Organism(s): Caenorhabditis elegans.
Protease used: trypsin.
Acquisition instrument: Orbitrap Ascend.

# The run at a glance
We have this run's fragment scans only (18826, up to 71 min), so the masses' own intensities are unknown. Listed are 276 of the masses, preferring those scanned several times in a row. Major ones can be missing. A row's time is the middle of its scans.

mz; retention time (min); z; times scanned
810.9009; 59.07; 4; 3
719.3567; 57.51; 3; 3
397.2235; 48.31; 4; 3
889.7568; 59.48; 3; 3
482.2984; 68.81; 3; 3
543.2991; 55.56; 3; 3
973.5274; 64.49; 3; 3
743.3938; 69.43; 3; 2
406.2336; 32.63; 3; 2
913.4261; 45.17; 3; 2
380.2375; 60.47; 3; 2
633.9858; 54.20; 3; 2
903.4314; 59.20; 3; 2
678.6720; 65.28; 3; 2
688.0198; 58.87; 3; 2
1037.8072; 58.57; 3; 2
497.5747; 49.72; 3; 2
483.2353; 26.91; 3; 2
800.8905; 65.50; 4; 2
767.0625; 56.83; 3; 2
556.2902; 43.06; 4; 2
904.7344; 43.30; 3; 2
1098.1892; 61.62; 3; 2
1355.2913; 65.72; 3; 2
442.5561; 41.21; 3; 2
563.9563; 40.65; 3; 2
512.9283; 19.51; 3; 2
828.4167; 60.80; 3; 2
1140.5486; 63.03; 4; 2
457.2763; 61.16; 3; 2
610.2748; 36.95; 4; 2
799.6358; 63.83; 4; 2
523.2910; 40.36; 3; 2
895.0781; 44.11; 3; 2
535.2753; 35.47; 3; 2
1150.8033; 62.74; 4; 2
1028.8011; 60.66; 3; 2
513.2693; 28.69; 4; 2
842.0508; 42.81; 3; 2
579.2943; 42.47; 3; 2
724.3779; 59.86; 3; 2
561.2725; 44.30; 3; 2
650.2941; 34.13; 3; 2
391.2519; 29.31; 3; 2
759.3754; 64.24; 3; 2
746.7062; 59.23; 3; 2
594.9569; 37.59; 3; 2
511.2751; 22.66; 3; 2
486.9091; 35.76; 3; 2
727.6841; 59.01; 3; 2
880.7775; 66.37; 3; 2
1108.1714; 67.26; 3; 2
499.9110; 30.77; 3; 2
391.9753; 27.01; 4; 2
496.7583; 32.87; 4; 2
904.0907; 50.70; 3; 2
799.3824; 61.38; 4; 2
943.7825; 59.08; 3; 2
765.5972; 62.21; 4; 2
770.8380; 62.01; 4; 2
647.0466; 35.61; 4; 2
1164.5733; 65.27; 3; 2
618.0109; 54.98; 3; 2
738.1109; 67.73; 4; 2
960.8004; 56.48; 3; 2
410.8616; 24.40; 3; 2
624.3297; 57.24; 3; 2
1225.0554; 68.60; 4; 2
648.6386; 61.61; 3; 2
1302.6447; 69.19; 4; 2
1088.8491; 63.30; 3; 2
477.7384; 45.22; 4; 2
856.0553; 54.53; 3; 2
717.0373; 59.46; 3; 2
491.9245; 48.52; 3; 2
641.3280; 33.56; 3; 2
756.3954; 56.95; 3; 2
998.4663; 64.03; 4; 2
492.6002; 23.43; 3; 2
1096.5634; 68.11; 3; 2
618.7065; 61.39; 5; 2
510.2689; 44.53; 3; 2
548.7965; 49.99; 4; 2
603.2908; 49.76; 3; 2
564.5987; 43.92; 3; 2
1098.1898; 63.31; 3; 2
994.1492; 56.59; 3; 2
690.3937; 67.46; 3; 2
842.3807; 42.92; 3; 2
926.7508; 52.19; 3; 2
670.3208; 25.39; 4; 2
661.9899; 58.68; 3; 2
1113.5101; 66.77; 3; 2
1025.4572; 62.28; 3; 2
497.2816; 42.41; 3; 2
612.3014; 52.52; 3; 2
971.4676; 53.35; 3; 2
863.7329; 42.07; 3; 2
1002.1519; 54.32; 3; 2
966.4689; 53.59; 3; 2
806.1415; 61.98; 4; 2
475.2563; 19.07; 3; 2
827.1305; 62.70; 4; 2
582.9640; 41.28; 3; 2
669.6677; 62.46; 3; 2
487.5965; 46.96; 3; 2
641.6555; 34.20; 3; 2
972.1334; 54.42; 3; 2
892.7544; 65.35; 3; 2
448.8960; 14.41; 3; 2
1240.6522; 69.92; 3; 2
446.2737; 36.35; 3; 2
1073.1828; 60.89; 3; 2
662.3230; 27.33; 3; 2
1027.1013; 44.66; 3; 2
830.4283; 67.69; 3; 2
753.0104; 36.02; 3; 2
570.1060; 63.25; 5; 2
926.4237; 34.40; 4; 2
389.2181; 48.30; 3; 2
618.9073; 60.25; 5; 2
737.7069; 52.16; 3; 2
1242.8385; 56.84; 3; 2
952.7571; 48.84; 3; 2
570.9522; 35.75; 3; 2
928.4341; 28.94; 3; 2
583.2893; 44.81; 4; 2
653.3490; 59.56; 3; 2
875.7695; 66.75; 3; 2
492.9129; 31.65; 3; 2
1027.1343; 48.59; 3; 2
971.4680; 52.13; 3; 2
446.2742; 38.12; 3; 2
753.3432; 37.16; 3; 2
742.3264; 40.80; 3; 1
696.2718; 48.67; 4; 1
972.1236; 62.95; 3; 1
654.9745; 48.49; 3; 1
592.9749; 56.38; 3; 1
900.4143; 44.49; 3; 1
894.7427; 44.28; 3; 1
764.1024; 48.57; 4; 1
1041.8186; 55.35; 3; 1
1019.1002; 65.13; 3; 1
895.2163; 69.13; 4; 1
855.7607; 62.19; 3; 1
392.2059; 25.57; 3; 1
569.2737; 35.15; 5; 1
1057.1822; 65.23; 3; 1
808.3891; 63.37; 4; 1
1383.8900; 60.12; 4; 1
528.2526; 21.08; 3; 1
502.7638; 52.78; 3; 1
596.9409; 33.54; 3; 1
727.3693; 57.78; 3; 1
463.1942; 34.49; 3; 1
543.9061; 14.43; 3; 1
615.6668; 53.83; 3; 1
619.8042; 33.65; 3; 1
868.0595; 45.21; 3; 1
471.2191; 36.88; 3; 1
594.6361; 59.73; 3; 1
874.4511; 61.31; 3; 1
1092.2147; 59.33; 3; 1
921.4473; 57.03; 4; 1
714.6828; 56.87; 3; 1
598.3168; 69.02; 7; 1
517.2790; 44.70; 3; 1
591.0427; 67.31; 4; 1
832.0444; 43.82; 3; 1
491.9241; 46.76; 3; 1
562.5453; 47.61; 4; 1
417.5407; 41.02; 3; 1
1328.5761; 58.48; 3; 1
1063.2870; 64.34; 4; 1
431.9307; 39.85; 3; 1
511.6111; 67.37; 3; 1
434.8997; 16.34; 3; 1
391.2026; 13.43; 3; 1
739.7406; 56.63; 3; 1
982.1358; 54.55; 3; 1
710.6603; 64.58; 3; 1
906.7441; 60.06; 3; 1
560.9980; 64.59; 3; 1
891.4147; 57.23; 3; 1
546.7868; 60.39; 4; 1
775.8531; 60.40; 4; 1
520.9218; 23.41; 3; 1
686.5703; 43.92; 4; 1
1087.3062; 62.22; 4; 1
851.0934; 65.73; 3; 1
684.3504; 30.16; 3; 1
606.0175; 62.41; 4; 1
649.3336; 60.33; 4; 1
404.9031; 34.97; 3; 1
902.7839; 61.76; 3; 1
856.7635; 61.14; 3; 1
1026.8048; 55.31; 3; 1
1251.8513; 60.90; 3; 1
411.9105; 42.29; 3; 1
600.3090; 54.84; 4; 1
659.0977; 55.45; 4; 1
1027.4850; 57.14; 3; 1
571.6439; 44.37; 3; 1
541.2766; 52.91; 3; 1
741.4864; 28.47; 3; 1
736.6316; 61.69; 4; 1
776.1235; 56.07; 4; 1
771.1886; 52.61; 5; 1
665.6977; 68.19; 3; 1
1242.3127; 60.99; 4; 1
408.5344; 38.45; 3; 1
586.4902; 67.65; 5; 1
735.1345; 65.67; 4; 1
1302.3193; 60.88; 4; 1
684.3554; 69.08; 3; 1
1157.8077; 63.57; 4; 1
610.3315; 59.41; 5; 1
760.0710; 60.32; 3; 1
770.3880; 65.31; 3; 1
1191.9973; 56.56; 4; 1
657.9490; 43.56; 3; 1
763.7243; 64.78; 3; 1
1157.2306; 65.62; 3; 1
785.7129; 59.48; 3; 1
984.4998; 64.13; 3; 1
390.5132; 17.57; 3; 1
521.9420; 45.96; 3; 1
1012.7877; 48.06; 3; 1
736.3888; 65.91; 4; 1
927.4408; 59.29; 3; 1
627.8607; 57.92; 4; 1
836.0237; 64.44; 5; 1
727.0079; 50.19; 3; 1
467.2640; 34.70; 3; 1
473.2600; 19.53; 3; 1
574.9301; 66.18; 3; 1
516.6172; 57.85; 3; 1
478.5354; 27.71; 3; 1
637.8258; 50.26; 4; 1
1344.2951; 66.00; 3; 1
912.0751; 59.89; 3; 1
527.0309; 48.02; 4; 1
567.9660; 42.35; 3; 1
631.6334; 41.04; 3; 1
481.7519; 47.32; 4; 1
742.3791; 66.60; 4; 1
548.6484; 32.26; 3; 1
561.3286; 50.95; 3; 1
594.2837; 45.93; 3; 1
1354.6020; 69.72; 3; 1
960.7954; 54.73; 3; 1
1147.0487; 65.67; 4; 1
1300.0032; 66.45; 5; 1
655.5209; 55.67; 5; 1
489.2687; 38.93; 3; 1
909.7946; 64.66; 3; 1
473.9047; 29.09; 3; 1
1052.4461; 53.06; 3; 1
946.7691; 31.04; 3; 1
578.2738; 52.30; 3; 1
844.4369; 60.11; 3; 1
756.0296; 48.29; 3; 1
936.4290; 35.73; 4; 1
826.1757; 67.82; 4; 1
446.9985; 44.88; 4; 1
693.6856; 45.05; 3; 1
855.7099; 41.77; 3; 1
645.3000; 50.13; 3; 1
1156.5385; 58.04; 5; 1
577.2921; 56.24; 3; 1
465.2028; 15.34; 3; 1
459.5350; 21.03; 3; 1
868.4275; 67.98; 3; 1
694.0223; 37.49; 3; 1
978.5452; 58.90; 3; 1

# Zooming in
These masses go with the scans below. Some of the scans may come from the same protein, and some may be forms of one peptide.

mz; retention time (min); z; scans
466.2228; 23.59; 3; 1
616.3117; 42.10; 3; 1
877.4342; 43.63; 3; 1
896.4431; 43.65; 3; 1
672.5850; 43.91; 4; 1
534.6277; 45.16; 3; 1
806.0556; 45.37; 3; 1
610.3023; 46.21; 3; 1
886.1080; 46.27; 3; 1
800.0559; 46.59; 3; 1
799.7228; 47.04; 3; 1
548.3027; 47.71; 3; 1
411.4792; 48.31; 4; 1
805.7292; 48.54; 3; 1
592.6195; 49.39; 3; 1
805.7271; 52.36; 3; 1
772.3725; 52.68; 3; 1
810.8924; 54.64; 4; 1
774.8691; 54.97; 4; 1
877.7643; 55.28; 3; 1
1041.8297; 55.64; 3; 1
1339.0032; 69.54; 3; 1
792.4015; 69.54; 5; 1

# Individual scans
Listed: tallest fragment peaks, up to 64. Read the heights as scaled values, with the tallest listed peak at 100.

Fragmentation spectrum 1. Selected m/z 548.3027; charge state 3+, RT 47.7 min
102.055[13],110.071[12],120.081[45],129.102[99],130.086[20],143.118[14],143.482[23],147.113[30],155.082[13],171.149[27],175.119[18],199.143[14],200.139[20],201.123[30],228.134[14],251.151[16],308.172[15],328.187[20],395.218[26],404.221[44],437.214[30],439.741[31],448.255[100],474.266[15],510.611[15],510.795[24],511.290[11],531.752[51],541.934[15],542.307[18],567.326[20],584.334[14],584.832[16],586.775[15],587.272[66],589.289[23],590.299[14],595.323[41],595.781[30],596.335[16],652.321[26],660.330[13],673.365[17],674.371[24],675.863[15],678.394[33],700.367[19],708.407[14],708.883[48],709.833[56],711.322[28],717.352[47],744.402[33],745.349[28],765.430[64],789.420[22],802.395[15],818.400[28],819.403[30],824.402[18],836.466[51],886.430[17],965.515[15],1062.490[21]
Call: [Carbamidomethyl]-LHELKEAGLFPGFK, probability 0.45; else LH[Carbamidomethyl]ELKEAGLFPGFK, probability 0.20
From: Chromosome condensation protein dpy-27 (dpy-27, P48996), if the peptide is right
Labelled peaks for the leading candidate:
147.113  y1
448.255  y4
595.323  y5
708.407  y6
765.430  y7
836.466  y8
965.515  y9
308.172  b2
437.214  b3
678.394  b5
404.221  b6^2+
439.741  b7^2+
129.102  y1-H2O
130.086  y1-NH3
789.420  b6-H2O
395.218  b6-H2O^2+
143.118  a1
102.055  Imm-E
110.071  Imm-H
120.081  Imm-F

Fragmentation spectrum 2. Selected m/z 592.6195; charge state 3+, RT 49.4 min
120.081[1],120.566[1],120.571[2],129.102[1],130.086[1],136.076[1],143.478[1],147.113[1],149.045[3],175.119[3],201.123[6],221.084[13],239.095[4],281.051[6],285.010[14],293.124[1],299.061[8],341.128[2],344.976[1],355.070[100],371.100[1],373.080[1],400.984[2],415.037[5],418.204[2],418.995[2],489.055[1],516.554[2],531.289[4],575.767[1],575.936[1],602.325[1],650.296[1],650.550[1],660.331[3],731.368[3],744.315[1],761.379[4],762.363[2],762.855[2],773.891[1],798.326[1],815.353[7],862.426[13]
Call: DNTE[Carbamidomethyl]LNAVTTELQDR, probability 0.35; else [Carbamidomethyl]-DNTELNAVTTELQDR, probability 0.25; else D[Carbamidomethyl]NTELNAVTTELQDR, probability 0.10
From: Chromosome condensation protein dpy-27 (dpy-27, P48996), if the peptide is right
Labelled peaks for the leading candidate:
175.119  y1
418.204  y3
531.289  y4
660.331  y5
761.379  y6
862.426  y7
773.891  y13^2+
744.315  b6
815.353  b7
798.326  b7-NH3

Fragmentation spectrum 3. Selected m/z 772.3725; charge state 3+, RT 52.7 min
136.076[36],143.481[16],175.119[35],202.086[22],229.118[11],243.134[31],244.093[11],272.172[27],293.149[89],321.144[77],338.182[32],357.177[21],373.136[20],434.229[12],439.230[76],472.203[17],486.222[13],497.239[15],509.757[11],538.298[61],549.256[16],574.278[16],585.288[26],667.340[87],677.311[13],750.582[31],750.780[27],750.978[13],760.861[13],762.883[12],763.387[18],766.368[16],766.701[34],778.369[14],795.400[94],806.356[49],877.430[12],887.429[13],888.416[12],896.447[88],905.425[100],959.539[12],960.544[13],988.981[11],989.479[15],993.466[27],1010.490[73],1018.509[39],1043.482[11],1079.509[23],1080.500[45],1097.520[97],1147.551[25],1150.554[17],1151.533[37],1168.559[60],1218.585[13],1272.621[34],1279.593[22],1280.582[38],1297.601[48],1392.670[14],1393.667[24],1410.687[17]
Call: [Dimethyl]-YELDQEVIEASNTQEVTYR, probability 0.90
From: Chromosome condensation protein dpy-27 (dpy-27, P48996)
Labelled peaks:
175.119  y1
338.182  y2
439.230  y3
538.298  y4
667.340  y5
795.400  y6
896.447  y7
1010.490  y8
1097.520  y9
1168.559  y10
1297.601  y11
1410.687  y12
321.144  b2
434.229  b3
549.256  b4
677.311  b5
806.356  b6
905.425  b7
1018.509  b8
1147.551  b9
1218.585  b10
778.369  y6-NH3
993.466  y8-NH3
497.239  y8-NH3^2+
1079.509  y9-H2O
1080.500  y9-NH3
1150.554  y10-H2O
1151.533  y10-NH3
1279.593  y11-H2O
1280.582  y11-NH3
1392.670  y12-H2O
1393.667  y12-NH3
988.981  y17-H2O^2+
989.479  y17-NH3^2+
293.149  a2
877.430  a7
766.368  precursor-H2O^3+
766.701  precursor-NH3^3+
229.118  LD internal
243.134  EL internal
244.093  DQ internal
357.177  LDQ internal
373.136  DQE internal
472.203  DQEV internal
486.222  ELDQ internal
136.076  Imm-Y

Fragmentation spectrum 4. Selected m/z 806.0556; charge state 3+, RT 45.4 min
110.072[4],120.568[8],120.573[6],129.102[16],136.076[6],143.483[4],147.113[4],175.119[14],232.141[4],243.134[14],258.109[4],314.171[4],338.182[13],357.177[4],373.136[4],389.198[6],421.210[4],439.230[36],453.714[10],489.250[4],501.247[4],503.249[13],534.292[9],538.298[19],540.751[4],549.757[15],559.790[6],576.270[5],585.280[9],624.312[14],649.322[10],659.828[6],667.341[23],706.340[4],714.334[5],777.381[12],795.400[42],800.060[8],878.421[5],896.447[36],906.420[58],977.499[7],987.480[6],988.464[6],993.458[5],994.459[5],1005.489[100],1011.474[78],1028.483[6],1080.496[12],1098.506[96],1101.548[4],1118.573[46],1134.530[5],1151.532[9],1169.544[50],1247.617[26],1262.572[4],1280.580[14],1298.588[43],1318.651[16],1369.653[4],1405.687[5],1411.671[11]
Relative to scan 3, the neutral mass is about 101.05 Da heavier. The peaks in common include scan 3's y1, y2, y3, y4, y5, y6 and y7.
Call: KYELDQEVIEASN[Deamidated]TQEVTYR, probability 0.99
From: Chromosome condensation protein dpy-27 (dpy-27, P48996)
Labelled peaks:
175.119  y1
338.182  y2
439.230  y3
538.298  y4
667.341  y5
795.400  y6
896.447  y7
1011.474  y8
1098.506  y9
549.757  y9^2+
1169.544  y10
585.280  y10^2+
1298.588  y11
1411.671  y12
706.340  y12^2+
421.210  b3
534.292  b4
649.322  b5
777.381  b6
906.420  b7
453.714  b7^2+
1005.489  b8
503.249  b8^2+
1118.573  b9
559.790  b9^2+
1247.617  b10
624.312  b10^2+
1318.651  b11
659.828  b11^2+
1405.687  b12
993.458  y8-H2O
1080.496  y9-H2O
540.751  y9-H2O^2+
1151.532  y10-H2O
576.270  y10-H2O^2+
1280.580  y11-H2O
987.480  b8-H2O
988.464  b8-NH3
1101.548  b9-NH3
878.421  a7
977.499  a8
800.060  precursor-H2O^3+
243.134  EL internal
258.109  QE internal
314.171  IEA internal
357.177  LDQ internal
373.136  DQE internal
136.076  Imm-Y
994.459  y8-H2O isotope

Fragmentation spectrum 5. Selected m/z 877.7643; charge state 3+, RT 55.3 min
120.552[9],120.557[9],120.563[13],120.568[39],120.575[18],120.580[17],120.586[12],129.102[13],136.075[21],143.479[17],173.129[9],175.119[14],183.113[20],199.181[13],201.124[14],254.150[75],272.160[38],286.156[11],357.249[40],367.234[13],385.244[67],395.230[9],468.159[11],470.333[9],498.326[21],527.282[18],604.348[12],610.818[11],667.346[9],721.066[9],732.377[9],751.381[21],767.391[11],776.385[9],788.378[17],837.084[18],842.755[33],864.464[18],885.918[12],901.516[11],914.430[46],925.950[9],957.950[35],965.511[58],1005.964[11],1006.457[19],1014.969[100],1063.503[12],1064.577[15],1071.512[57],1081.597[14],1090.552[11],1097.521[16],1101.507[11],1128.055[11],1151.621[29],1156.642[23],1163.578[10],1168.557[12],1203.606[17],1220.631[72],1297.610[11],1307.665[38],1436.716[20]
Call: SKKYELDQEVIEASNTQEVTYR via the M+1 peak, probability 0.60
From: Chromosome condensation protein dpy-27 (dpy-27, P48996), if the peptide is right
Labelled peaks:
175.119  y1
667.346  y5
1097.521  y9
1168.557  y10
1297.610  y11
254.150  b4^2+
1220.631  b10
610.818  b10^2+
767.391  b13^2+
1203.606  b10-NH3
136.075  Imm-Y

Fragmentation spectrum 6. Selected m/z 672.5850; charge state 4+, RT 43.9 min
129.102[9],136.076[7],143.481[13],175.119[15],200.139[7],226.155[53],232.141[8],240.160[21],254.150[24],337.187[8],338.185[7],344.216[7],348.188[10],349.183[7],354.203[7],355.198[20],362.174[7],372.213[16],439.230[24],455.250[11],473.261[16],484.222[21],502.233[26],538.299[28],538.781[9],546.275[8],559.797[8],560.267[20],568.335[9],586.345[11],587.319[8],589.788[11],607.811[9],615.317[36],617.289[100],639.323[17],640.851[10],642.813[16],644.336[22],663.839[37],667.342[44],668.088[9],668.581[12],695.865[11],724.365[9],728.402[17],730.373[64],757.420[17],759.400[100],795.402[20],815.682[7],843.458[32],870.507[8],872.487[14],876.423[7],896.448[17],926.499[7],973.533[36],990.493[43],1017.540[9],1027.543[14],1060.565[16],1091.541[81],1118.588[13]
Call: [Carbamidomethyl]-SKKYELDQEVIEASNTQEVTYR, probability 0.10; else SK[Carbamidomethyl]KYELDQEVIEASNTQEVTYR, probability 0.10; else SKK[Carbamidomethyl]YELDQEVIEASNTQEVTYR, probability 0.10; else SKKYELD[Carbamidomethyl]QEVIEASNTQEVTYR, probability 0.10
From: Chromosome condensation protein dpy-27 (dpy-27, P48996), if the peptide is right
Labelled peaks for the leading candidate:
175.119  y1
338.185  y2
439.230  y3
538.299  y4
667.342  y5
795.402  y6
896.448  y7
589.788  b9^2+
639.323  b10^2+
695.865  b11^2+
668.088  precursor-H2O^4+
136.076  Imm-Y

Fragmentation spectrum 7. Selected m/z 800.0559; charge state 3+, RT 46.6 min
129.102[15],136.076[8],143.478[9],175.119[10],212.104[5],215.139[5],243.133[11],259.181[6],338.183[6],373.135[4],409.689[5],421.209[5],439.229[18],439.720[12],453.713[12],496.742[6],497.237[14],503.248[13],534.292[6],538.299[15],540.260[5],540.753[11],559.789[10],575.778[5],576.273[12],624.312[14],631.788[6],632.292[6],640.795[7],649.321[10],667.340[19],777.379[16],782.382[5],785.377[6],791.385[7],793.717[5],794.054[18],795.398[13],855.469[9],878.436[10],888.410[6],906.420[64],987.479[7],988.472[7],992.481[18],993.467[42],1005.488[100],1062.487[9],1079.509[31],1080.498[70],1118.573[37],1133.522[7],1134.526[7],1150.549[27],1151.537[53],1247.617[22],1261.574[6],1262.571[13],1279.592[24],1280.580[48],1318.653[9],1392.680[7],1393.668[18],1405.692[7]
Compared with scan 4, this peptide measures about 18.00 Da lighter. Recurring here: scan 4's b11, b12, y1, y2, y3, y4, y5 and y6. Moved by the same mass, divided by the ion's charge: that scan's y8 to 993.467, y9 to 1080.498, y9^2+ to 540.753, y10 to 1151.537, y10^2+ to 576.273.
Call: KYELDQEVIEASN[Ammonia-loss]TQEVTYR, probability 0.75
From: Chromosome condensation protein dpy-27 (dpy-27, P48996), if the peptide is right
Labelled peaks:
175.119  y1
338.183  y2
439.229  y3
538.299  y4
667.340  y5
795.398  y6
993.467  y8
497.237  y8^2+
1080.498  y9
540.753  y9^2+
1151.537  y10
576.273  y10^2+
1280.580  y11
640.795  y11^2+
1393.668  y12
421.209  b3
534.292  b4
649.321  b5
777.379  b6
906.420  b7
453.713  b7^2+
1005.488  b8
503.248  b8^2+
1118.573  b9
559.789  b9^2+
1247.617  b10
624.312  b10^2+
1318.653  b11
1405.692  b12
878.436  y7-H2O
439.720  y7-H2O^2+
1062.487  y9-H2O
1133.522  y10-H2O
1262.571  y11-H2O
631.788  y11-H2O^2+
632.292  b5-NH3
888.410  b7-H2O
987.479  b8-H2O
988.472  b8-NH3
794.054  precursor-H2O^3+
215.139  EL-CO internal
243.133  EL internal
373.135  DQE internal
136.076  Imm-Y
1134.526  y10-H2O isotope

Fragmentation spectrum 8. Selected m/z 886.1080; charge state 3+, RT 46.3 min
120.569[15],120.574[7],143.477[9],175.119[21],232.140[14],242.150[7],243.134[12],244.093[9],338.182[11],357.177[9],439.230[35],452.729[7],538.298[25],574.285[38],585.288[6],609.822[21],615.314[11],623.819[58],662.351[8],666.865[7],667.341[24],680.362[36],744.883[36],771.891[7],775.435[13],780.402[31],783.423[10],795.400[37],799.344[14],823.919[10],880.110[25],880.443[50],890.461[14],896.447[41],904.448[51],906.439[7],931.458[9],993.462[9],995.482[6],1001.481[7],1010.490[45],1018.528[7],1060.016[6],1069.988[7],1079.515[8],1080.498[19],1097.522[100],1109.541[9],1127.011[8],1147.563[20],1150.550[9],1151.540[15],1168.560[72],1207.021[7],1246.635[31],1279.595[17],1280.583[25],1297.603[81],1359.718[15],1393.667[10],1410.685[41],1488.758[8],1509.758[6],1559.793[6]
Relative to scan 4, this peptide measures about 240.16 Da heavier. Recurring here: scan 4's y1, y2, y3, y4, y5, y6 and y7.
Call: [Delta:H(2)C(2)]-SKKYELDQEVIEASNTQEVTYR, probability 0.85
From: Chromosome condensation protein dpy-27 (dpy-27, P48996)
Labelled peaks:
175.119  y1
338.182  y2
439.230  y3
538.298  y4
667.341  y5
795.400  y6
896.447  y7
1010.490  y8
1097.522  y9
1168.560  y10
1297.603  y11
1410.685  y12
1509.758  y13
242.150  b2
662.351  b5
775.435  b6
890.461  b7
1018.528  b8
1147.563  b9
574.285  b9^2+
1246.635  b10
623.819  b10^2+
1359.718  b11
680.362  b11^2+
1488.758  b12
744.883  b12^2+
1559.793  b13
780.402  b13^2+
823.919  b14^2+
931.458  b16^2+
1060.016  b18^2+
1109.541  b19^2+
993.462  y8-NH3
1079.515  y9-H2O
1080.498  y9-NH3
1150.550  y10-H2O
1151.540  y10-NH3
1279.595  y11-H2O
1280.583  y11-NH3
1393.667  y12-NH3
771.891  b13-NH3^2+
880.110  precursor-H2O^3+
243.134  EL internal
244.093  DQ internal
357.177  LDQ internal
880.443  precursor-H2O^3+ isotope

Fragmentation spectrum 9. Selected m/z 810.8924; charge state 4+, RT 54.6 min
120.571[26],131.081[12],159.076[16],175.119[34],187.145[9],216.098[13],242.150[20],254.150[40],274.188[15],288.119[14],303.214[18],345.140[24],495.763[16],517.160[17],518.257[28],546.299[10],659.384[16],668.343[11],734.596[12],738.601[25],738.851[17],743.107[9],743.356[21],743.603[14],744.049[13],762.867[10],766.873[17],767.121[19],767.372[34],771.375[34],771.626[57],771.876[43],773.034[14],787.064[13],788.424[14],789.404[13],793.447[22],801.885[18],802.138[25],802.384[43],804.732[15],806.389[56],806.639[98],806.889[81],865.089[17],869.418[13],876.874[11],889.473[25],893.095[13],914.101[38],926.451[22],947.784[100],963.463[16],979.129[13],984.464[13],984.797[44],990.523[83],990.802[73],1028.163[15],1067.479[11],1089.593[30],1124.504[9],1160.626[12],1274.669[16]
Call: GTLQTM[Oxidation]M[Dioxidation]AENIRDNTELNAVTTELQDRK, probability 0.75
From: Chromosome condensation protein dpy-27 (dpy-27, P48996), if the peptide is right
Labelled peaks:
303.214  y2
546.299  y4
659.384  y5
788.424  y6
889.473  y7
990.523  y8
495.763  y8^2+
1089.593  y9
1160.626  y10
1274.669  y11
668.343  y17^3+
744.049  y19^3+
787.064  y20^3+
865.089  y22^3+
914.101  y23^3+
947.784  y24^3+
743.107  y25^4+
1028.163  y26^3+
771.375  y26^4+
159.076  b2
254.150  b3-H2O
1067.479  b19-H2O^2+
131.081  a2
806.389  precursor-H2O^4+
806.639  precursor-NH3^4+
216.098  NT internal
242.150  LQ internal
345.140  NTE internal
743.356  y25^4+ isotope
743.603  y25^4+ 2nd isotope
771.626  y26^4+ isotope
771.876  y26^4+ 2nd isotope
806.889  precursor-NH3^4+ isotope

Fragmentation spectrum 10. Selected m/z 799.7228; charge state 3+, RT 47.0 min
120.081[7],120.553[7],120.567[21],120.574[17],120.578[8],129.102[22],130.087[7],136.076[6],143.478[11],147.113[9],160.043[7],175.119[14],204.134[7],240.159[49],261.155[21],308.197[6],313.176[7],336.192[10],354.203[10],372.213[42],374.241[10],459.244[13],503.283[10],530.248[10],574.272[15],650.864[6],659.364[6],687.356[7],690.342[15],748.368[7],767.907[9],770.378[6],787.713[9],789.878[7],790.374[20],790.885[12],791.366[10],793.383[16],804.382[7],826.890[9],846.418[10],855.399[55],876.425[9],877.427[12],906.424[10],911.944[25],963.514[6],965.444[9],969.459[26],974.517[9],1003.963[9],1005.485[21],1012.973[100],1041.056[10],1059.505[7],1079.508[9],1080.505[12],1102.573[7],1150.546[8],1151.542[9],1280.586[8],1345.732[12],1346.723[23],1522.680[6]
Call: KYELDQEVIEASNT[Dehydrated]QEVTYR, probability 0.10; else KYELDQEVIEASNTQEVT[Dehydrated]YR, probability 0.10; else KYELDQEVIEAS[Dehydrated]NTQEVTYR, probability 0.10; else KYELDQEVIEASNTQE[Dehydrated]VTYR, probability 0.05
From: Chromosome condensation protein dpy-27 (dpy-27, P48996), if the peptide is right
Labelled peaks for the leading candidate:
175.119  y1
1079.508  y9
1150.546  y10
906.424  b7
1005.485  b8
136.076  Imm-Y
1080.505  y9 isotope
1151.542  y10 isotope

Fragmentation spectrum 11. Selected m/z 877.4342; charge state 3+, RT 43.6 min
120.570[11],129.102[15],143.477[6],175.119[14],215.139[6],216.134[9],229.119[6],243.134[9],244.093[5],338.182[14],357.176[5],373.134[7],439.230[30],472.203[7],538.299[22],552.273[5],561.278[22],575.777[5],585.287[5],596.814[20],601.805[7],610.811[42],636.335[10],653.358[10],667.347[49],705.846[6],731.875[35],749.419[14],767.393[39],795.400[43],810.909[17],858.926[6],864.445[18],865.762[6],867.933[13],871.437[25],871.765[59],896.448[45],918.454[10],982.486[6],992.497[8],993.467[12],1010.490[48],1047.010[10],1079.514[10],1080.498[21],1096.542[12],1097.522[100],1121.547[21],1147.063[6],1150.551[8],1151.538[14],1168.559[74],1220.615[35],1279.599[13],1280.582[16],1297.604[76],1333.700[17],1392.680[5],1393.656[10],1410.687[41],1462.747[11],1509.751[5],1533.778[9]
Compared with scan 8, the neutral mass is about 26.02 Da lighter. The peaks in common include that scan's y6, y7, y8, y9, y10, y11, y12 and y13. Moved by the same mass: that scan's b2 to 216.134, b5 to 636.335, b6 to 749.419, b7 to 864.445, b8 to 992.497.
Call: SKKYELDQEVIEASNTQEVTYR, probability 0.99
From: Chromosome condensation protein dpy-27 (dpy-27, P48996)
Labelled peaks:
175.119  y1
338.182  y2
439.230  y3
538.299  y4
667.347  y5
795.400  y6
896.448  y7
1010.490  y8
1097.522  y9
1168.559  y10
1297.604  y11
1410.687  y12
705.846  y12^2+
1509.751  y13
216.134  b2
636.335  b5
749.419  b6
864.445  b7
992.497  b8
1121.547  b9
561.278  b9^2+
1220.615  b10
610.811  b10^2+
1333.700  b11
1462.747  b12
731.875  b12^2+
1533.778  b13
767.393  b13^2+
810.909  b14^2+
867.933  b15^2+
918.454  b16^2+
982.486  b17^2+
1047.010  b18^2+
1096.542  b19^2+
1147.063  b20^2+
993.467  y8-NH3
1079.514  y9-H2O
1080.498  y9-NH3
1150.551  y10-H2O
1151.538  y10-NH3
575.777  y10-H2O^2+
1279.599  y11-H2O
1280.582  y11-NH3
1392.680  y12-H2O
1393.656  y12-NH3
552.273  b9-H2O^2+
601.805  b10-H2O^2+
858.926  b15-H2O^2+
871.437  precursor-H2O^3+
871.765  precursor-NH3^3+
215.139  EL-CO internal
229.119  LD internal
243.134  EL internal
244.093  DQ internal
357.176  LDQ internal
373.134  DQE internal
472.203  DQEV internal

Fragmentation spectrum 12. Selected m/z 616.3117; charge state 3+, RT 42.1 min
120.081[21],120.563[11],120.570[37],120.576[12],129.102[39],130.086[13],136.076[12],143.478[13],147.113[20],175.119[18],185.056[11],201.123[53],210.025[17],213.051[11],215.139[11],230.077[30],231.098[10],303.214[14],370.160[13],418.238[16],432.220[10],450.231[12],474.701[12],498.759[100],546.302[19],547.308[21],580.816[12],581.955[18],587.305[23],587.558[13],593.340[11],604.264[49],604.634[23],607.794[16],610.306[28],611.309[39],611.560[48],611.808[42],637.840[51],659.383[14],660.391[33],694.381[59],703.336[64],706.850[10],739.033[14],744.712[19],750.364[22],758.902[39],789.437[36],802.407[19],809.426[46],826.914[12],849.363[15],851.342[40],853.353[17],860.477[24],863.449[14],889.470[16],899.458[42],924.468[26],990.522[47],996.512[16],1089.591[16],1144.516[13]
Call: DNTELNAVTTELQDRK, probability 0.99
From: Chromosome condensation protein dpy-27 (dpy-27, P48996)
Labelled peaks:
147.113  y1
303.214  y2
418.238  y3
546.302  y4
659.383  y5
889.470  y7
990.522  y8
1089.591  y9
580.816  y10^2+
637.840  y11^2+
694.381  y12^2+
758.902  y13^2+
809.426  y14^2+
230.077  b2
129.102  y1-H2O
130.086  y1-NH3
213.051  b2-NH3
610.306  precursor-H2O^3+
Probably mixed in: DLKVHSEEYEKNQAEIEATVK [z=4] - y5 547.308, b5 593.340, y6 660.391, y7 789.437, y8 860.477

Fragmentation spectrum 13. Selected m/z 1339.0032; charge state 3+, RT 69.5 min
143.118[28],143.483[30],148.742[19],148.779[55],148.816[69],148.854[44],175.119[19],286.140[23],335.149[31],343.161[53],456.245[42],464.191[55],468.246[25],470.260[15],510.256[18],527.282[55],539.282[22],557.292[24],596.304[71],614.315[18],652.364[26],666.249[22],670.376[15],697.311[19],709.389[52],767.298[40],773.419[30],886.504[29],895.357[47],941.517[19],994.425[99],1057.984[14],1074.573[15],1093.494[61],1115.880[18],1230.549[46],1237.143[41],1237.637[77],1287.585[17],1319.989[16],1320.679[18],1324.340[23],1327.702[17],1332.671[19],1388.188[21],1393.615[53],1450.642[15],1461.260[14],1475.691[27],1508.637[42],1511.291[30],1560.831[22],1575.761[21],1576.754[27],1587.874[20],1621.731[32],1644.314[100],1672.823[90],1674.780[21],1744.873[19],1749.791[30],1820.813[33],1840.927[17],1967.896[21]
Call: LGDLASIPIK[Carboxymethyl]FDTAISTVFFAQLDYHVVQTSDEC[Carbamidomethyl]R, probability 0.60
From: Chromosome condensation protein dpy-27 (dpy-27, P48996), if the peptide is right
Labelled peaks:
175.119  y1
335.149  y2
464.191  y3
666.249  y5
767.298  y6
895.357  y7
994.425  y8
1093.494  y9
1230.549  y10
1393.615  y11
697.311  y11^2+
1508.637  y12
1621.731  y13
1749.791  y14
1820.813  y15
1967.896  y16
1057.984  y17^2+
286.140  b3
470.260  b5
557.292  b6
670.376  b7
1511.291  b27^2+
1560.831  b28^2+
1840.927  b33^2+
539.282  b6-H2O
652.364  b7-H2O
143.118  a2

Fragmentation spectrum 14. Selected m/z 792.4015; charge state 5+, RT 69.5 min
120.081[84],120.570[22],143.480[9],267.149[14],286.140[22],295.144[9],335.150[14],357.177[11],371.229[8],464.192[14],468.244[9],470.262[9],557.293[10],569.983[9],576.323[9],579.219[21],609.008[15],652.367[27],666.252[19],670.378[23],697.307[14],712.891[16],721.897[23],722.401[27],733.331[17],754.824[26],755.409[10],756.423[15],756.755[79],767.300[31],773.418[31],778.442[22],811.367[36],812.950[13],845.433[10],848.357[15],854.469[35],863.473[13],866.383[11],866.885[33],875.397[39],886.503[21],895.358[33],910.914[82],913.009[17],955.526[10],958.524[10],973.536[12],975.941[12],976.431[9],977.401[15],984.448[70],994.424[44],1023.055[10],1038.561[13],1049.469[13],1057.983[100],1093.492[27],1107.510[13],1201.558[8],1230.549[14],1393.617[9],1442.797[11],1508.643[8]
Call: LGDLASIPIKFDTAISTVFFAQLDYHVVQTSDEC[Carbamidomethyl]R via the M+1 peak, probability 0.99
From: Chromosome condensation protein dpy-27 (dpy-27, P48996)
Labelled peaks:
335.150  y2
464.192  y3
579.219  y4
666.252  y5
767.300  y6
895.358  y7
994.424  y8
1093.492  y9
1230.549  y10
1393.617  y11
697.307  y11^2+
1508.643  y12
754.824  y12^2+
811.367  y13^2+
875.397  y14^2+
910.914  y15^2+
984.448  y16^2+
1057.983  y17^2+
1107.510  y18^2+
1201.558  y20^2+
286.140  b3
470.262  b5
557.293  b6
670.378  b7
1442.797  b14
721.897  b14^2+
778.442  b15^2+
977.401  y8-NH3
866.383  y14-H2O^2+
866.885  y14-NH3^2+
975.941  y16-NH3^2+
1049.469  y17-NH3^2+
652.367  b7-H2O
712.891  b14-H2O^2+
812.950  b16-H2O^2+
863.473  b17-H2O^2+
913.009  b18-H2O^2+
267.149  FF-CO internal
295.144  FF internal
357.177  QLD internal
120.081  Imm-F
722.401  b14^2+ isotope

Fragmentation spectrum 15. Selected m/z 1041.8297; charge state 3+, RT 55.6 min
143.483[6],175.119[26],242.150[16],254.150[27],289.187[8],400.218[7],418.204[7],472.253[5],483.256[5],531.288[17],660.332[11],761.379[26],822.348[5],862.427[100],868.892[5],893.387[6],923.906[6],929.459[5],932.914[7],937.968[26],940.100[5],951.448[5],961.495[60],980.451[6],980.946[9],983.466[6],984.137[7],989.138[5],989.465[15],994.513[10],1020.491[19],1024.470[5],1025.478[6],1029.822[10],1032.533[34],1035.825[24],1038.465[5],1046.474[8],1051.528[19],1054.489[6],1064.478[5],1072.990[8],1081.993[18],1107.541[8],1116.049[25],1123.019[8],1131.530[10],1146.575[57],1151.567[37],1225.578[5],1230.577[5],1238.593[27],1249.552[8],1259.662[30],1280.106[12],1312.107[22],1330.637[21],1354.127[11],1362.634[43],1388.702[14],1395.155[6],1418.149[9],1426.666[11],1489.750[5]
Call: not identified

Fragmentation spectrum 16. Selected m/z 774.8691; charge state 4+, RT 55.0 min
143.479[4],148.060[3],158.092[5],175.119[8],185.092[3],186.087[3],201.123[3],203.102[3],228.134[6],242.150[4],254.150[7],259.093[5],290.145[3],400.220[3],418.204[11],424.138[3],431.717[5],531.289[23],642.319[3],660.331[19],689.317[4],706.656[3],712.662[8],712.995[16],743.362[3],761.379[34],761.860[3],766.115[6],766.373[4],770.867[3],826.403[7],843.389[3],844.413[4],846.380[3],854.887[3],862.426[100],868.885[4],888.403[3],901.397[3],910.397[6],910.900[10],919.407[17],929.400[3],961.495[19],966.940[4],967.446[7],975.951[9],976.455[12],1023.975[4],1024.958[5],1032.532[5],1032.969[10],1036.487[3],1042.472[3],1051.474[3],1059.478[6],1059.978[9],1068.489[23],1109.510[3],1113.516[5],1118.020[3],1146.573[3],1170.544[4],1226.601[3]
Call: GTLQTM[Oxidation]M[Oxidation]AENIRDNTELNAVTTELQDR, probability 0.99
From: Chromosome condensation protein dpy-27 (dpy-27, P48996)
Labelled peaks:
175.119  y1
290.145  y2
418.204  y3
531.289  y4
660.331  y5
761.379  y6
862.426  y7
431.717  y7^2+
961.495  y8
1032.532  y9
1146.573  y10
400.220  b4
854.887  b15^2+
919.407  b16^2+
975.951  b17^2+
1032.969  b18^2+
1068.489  b19^2+
1118.020  b20^2+
158.092  y1-NH3
642.319  y5-H2O
743.362  y6-H2O
844.413  y7-H2O
254.150  b3-H2O
910.397  b16-H2O^2+
910.900  b16-NH3^2+
966.940  b17-H2O^2+
1059.478  b19-H2O^2+
1059.978  b19-NH3^2+
1109.510  b20-NH3^2+
185.092  TT-H2O internal
186.087  NA internal
201.123  VT internal
203.102  TT internal
228.134  NI internal
242.150  LQ internal
967.446  b17-H2O^2+ isotope
976.455  b17^2+ isotope

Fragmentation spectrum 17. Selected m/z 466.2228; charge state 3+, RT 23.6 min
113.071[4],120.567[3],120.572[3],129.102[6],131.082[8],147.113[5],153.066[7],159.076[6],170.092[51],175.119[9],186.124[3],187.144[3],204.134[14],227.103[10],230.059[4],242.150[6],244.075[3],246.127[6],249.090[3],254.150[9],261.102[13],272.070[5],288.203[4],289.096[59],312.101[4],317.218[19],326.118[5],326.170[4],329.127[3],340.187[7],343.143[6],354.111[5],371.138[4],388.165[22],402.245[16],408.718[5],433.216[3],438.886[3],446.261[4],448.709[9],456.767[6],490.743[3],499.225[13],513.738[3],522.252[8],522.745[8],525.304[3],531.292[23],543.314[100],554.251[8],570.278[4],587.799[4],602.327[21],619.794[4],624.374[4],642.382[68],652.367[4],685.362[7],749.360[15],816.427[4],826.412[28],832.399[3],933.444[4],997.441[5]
Call: GTLQTM[Oxidation]M[Oxidation]AENIR, probability 0.99
From: Chromosome condensation protein dpy-27 (dpy-27, P48996)
Labelled peaks:
175.119  y1
288.203  y2
402.245  y3
531.292  y4
602.327  y5
749.360  y6
997.441  y8
499.225  y8^2+
619.794  y10^2+
159.076  b2
685.362  y6-CH4SO
832.399  y7-CH4SO
933.444  y8-CH4SO
554.251  y9-H2O^2+
587.799  y10-CH4SO^2+
254.150  b3-H2O
131.082  a2

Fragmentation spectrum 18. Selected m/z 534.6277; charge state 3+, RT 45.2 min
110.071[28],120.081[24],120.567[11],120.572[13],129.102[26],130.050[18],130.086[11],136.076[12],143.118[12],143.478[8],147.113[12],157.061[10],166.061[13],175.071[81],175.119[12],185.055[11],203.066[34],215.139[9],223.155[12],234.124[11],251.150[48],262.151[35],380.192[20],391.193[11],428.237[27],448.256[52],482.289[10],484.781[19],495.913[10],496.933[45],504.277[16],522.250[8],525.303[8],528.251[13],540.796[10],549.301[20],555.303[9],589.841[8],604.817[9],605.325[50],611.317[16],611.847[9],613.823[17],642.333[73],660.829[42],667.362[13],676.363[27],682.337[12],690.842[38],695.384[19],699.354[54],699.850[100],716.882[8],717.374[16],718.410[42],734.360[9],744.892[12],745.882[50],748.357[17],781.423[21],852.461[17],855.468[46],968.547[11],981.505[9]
Call: unassigned

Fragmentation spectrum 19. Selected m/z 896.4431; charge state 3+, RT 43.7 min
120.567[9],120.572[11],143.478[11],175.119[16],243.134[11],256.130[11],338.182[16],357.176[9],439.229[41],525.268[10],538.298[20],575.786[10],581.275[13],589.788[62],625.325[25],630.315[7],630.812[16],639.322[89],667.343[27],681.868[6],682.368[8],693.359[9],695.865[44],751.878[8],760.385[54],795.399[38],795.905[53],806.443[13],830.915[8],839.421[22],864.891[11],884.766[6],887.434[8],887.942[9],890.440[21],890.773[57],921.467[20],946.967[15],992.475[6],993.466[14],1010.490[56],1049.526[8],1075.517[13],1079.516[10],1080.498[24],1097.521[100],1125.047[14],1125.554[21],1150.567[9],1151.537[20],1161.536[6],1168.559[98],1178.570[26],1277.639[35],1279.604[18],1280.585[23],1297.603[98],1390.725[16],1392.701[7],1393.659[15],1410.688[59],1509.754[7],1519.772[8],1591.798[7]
Call: [Carbamidomethyl]-SKKYELDQEVIEASNTQEVTYR, probability 0.50; else SK[Carbamidomethyl]KYELDQEVIEASNTQEVTYR, probability 0.15; else SKK[Carbamidomethyl]YELDQEVIEASNTQEVTYR, probability 0.05
From: Chromosome condensation protein dpy-27 (dpy-27, P48996), if the peptide is right
Labelled peaks for the leading candidate:
175.119  y1
338.182  y2
439.229  y3
538.298  y4
667.343  y5
795.399  y6
1010.490  y8
1097.521  y9
1168.559  y10
1297.603  y11
1410.688  y12
1509.754  y13
693.359  b5
806.443  b6
921.467  b7
1049.526  b8
525.268  b8^2+
1178.570  b9
589.788  b9^2+
1277.639  b10
639.322  b10^2+
1390.725  b11
695.865  b11^2+
1519.772  b12
760.385  b12^2+
795.905  b13^2+
839.421  b14^2+
946.967  b16^2+
1075.517  b18^2+
1125.047  b19^2+
992.475  y8-H2O
993.466  y8-NH3
1079.516  y9-H2O
1080.498  y9-NH3
1151.537  y10-NH3
1280.585  y11-NH3
1393.659  y12-NH3
256.130  b2-NH3
1161.536  b9-NH3
581.275  b9-NH3^2+
630.315  b10-H2O^2+
630.812  b10-NH3^2+
751.878  b12-NH3^2+
830.915  b14-NH3^2+
887.434  b15-H2O^2+
1150.567  a9
890.440  precursor-H2O^3+
890.773  precursor-NH3^3+
243.134  EL internal
357.176  LDQ internal
887.942  b15-H2O^2+ isotope
1125.554  b19^2+ isotope

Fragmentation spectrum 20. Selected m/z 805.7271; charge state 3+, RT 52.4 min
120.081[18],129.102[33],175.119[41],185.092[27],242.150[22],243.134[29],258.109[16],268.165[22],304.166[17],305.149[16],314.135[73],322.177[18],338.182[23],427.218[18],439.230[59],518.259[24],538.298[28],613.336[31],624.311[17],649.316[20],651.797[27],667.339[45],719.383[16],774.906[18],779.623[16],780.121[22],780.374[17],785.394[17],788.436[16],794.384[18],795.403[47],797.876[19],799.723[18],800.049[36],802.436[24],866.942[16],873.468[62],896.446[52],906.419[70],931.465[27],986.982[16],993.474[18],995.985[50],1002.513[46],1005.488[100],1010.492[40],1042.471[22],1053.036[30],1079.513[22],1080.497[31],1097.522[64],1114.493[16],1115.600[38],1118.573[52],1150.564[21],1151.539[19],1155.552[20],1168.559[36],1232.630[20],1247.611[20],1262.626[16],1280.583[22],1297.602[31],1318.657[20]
Against scan 4, this peptide measures about 0.99 Da lighter. Recurring here: scan 4's b11, y1, y2, y3, y4, y5, y6 and y7. Shifted by that mass: scan 4's y8 to 1010.492, y9 to 1097.522, y10 to 1168.559, y11 to 1297.602.
Call: KYELDQEVIEASNTQEVTYR, probability 0.99
From: Chromosome condensation protein dpy-27 (dpy-27, P48996)
Labelled peaks:
175.119  y1
338.182  y2
439.230  y3
538.298  y4
667.339  y5
795.403  y6
896.446  y7
1010.492  y8
1097.522  y9
1168.559  y10
1297.602  y11
649.316  b5
906.419  b7
1005.488  b8
1118.573  b9
1247.611  b10
624.311  b10^2+
1318.657  b11
1079.513  y9-H2O
1080.497  y9-NH3
1151.539  y10-NH3
1280.583  y11-NH3
799.723  precursor-H2O^3+
800.049  precursor-NH3^3+
243.134  EL internal
258.109  QE internal

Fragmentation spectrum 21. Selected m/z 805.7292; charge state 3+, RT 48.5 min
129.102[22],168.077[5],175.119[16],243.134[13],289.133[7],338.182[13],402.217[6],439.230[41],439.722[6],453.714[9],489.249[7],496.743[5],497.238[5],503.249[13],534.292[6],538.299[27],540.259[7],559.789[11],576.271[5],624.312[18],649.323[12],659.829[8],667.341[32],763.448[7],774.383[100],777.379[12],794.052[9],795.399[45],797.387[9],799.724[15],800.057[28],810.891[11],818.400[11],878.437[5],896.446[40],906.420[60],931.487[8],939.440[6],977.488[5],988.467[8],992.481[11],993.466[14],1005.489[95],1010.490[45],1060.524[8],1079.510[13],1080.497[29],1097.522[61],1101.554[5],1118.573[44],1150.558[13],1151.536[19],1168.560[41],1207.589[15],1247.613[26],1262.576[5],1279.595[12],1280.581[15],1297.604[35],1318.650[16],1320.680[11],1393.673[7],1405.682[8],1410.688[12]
Same precursor as scan 20, but 4 min earlier. The peaks in common include scan 20's y4, y5, y6, y7, y8, y9, y10 and y11.
Call: KYELDQEVIEASNTQEVTYR, probability 0.99
From: Chromosome condensation protein dpy-27 (dpy-27, P48996)
Labelled peaks:
175.119  y1
338.182  y2
439.230  y3
538.299  y4
667.341  y5
795.399  y6
896.446  y7
1010.490  y8
1097.522  y9
1168.560  y10
1297.604  y11
1410.688  y12
534.292  b4
649.323  b5
777.379  b6
906.420  b7
453.714  b7^2+
1005.489  b8
503.249  b8^2+
1118.573  b9
559.789  b9^2+
1247.613  b10
624.312  b10^2+
1318.650  b11
659.829  b11^2+
1405.682  b12
810.891  b14^2+
939.440  b16^2+
878.437  y7-H2O
439.722  y7-H2O^2+
992.481  y8-H2O
993.466  y8-NH3
496.743  y8-H2O^2+
497.238  y8-NH3^2+
1079.510  y9-H2O
1080.497  y9-NH3
540.259  y9-H2O^2+
1150.558  y10-H2O
1151.536  y10-NH3
576.271  y10-NH3^2+
1279.595  y11-H2O
1280.581  y11-NH3
988.467  b8-NH3
1101.554  b9-NH3
977.488  a8
799.724  precursor-H2O^3+
800.057  precursor-NH3^3+
243.134  EL internal

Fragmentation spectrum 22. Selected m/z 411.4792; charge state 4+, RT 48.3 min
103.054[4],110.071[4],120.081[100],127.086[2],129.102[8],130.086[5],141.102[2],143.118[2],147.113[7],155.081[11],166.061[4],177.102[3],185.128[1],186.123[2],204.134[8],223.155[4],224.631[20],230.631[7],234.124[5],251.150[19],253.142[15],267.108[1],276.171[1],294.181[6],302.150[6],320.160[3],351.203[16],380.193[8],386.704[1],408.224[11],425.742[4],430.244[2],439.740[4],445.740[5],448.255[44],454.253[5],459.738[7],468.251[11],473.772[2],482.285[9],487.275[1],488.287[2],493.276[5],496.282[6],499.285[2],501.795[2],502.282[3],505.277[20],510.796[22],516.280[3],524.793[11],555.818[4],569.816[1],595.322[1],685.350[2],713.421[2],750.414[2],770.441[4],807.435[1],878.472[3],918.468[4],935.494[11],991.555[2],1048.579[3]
Call: LHELK[Carbamidomethyl]EAGLFPGFK, probability 0.55; else LHELKE[Carbamidomethyl]AGLFPGFK, probability 0.20
From: Chromosome condensation protein dpy-27 (dpy-27, P48996), if the peptide is right
Labelled peaks for the leading candidate:
147.113  y1
294.181  y2
351.203  y3
448.255  y4
224.631  y4^2+
595.322  y5
251.150  b2
380.193  b3
493.276  b4
807.435  b6
878.472  b7
439.740  b7^2+
935.494  b8
468.251  b8^2+
1048.579  b9
524.793  b9^2+
129.102  y1-H2O
130.086  y1-NH3
276.171  y2-H2O
430.244  y4-H2O
918.468  b8-NH3
459.738  b8-NH3^2+
516.280  b9-NH3^2+
223.155  a2
127.086  PG-CO internal
155.081  PG internal
267.108  HE internal
302.150  FPG internal
499.285  LK[Carbamidomethyl]EA internal
110.071  Imm-H
120.081  Imm-F

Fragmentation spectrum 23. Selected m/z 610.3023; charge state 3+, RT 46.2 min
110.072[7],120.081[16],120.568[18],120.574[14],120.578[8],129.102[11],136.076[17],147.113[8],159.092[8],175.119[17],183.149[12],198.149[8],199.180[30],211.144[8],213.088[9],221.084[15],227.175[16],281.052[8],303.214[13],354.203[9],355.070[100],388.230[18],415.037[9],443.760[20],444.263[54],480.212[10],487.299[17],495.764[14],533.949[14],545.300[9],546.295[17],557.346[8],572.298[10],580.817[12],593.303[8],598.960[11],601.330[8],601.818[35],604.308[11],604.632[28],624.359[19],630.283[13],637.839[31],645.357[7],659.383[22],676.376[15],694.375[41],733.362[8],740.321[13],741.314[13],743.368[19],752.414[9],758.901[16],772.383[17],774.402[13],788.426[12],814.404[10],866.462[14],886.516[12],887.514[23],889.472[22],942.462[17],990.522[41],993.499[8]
Call: DNT[Dehydrated]ELNAVTTELQDRK, probability 0.45; else D[Dehydrated]NTELNAVTTELQDRK, probability 0.40
From: Chromosome condensation protein dpy-27 (dpy-27, P48996)
Labelled peaks for the leading candidate:
147.113  y1
303.214  y2
546.295  y4
659.383  y5
788.426  y6
889.472  y7
990.522  y8
495.764  y8^2+
545.300  y9^2+
580.817  y10^2+
637.839  y11^2+
694.375  y12^2+
758.901  y13^2+
533.949  y14^3+
740.321  b7
129.102  y1-H2O
572.298  y10-NH3^2+
604.308  precursor-H2O^3+
604.632  precursor-NH3^3+

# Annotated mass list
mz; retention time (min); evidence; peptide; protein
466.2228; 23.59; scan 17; GTLQTM[Oxidation]M[Oxidation]AENIR; dpy-27
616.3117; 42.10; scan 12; DNTELNAVTTELQDRK; dpy-27
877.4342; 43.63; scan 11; SKKYELDQEVIEASNTQEVTYR; dpy-27
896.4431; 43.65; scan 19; [Carbamidomethyl]-SKKYELDQEVIEASNTQEVTYR (only a guess); dpy-27, if the peptide is right
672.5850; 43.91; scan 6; [Carbamidomethyl]-SKKYELDQEVIEASNTQEVTYR (only a guess); dpy-27, if the peptide is right
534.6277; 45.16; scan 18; unassigned; -
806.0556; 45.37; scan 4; KYELDQEVIEASN[Deamidated]TQEVTYR; dpy-27
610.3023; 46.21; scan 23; DNT[Dehydrated]ELNAVTTELQDRK (site uncertain); dpy-27
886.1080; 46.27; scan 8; [Delta:H(2)C(2)]-SKKYELDQEVIEASNTQEVTYR; dpy-27
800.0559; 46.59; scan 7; KYELDQEVIEASN[Ammonia-loss]TQEVTYR (uncertain); dpy-27, if the peptide is right
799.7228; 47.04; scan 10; KYELDQEVIEASNT[Dehydrated]QEVTYR (only a guess); dpy-27, if the peptide is right
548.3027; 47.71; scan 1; [Carbamidomethyl]-LHELKEAGLFPGFK (only a guess); dpy-27, if the peptide is right
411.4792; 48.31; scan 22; LHELK[Carbamidomethyl]EAGLFPGFK (uncertain); dpy-27, if the peptide is right
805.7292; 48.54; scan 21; KYELDQEVIEASNTQEVTYR; dpy-27
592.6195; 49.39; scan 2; DNTE[Carbamidomethyl]LNAVTTELQDR (only a guess); dpy-27, if the peptide is right
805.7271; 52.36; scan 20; KYELDQEVIEASNTQEVTYR; dpy-27
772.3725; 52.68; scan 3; [Dimethyl]-YELDQEVIEASNTQEVTYR; dpy-27
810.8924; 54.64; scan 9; GTLQTM[Oxidation]M[Dioxidation]AENIRDNTELNAVTTELQDRK (uncertain); dpy-27, if the peptide is right
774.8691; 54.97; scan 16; GTLQTM[Oxidation]M[Oxidation]AENIRDNTELNAVTTELQDR; dpy-27
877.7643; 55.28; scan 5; SKKYELDQEVIEASNTQEVTYR via the M+1 peak (uncertain); dpy-27, if the peptide is right
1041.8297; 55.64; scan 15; unassigned; -
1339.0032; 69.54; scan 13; LGDLASIPIK[Carboxymethyl]FDTAISTVFFAQLDYHVVQTSDEC[Carbamidomethyl]R (uncertain); dpy-27, if the peptide is right
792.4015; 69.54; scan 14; LGDLASIPIKFDTAISTVFFAQLDYHVVQTSDEC[Carbamidomethyl]R via the M+1 peak; dpy-27

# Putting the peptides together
- Scans 3, 4, 8, 11, 12, 14, 16, 17, 20, 21 and 23: 7 peptides of Chromosome condensation protein dpy-27 (dpy-27, P48996). These scans cover residues 534-561, 583-604 and 627-661 of its 1469 residues. Scans 1, 2, 5, 6, 7, 9, 10, 13, 19 and 22 may belong here too.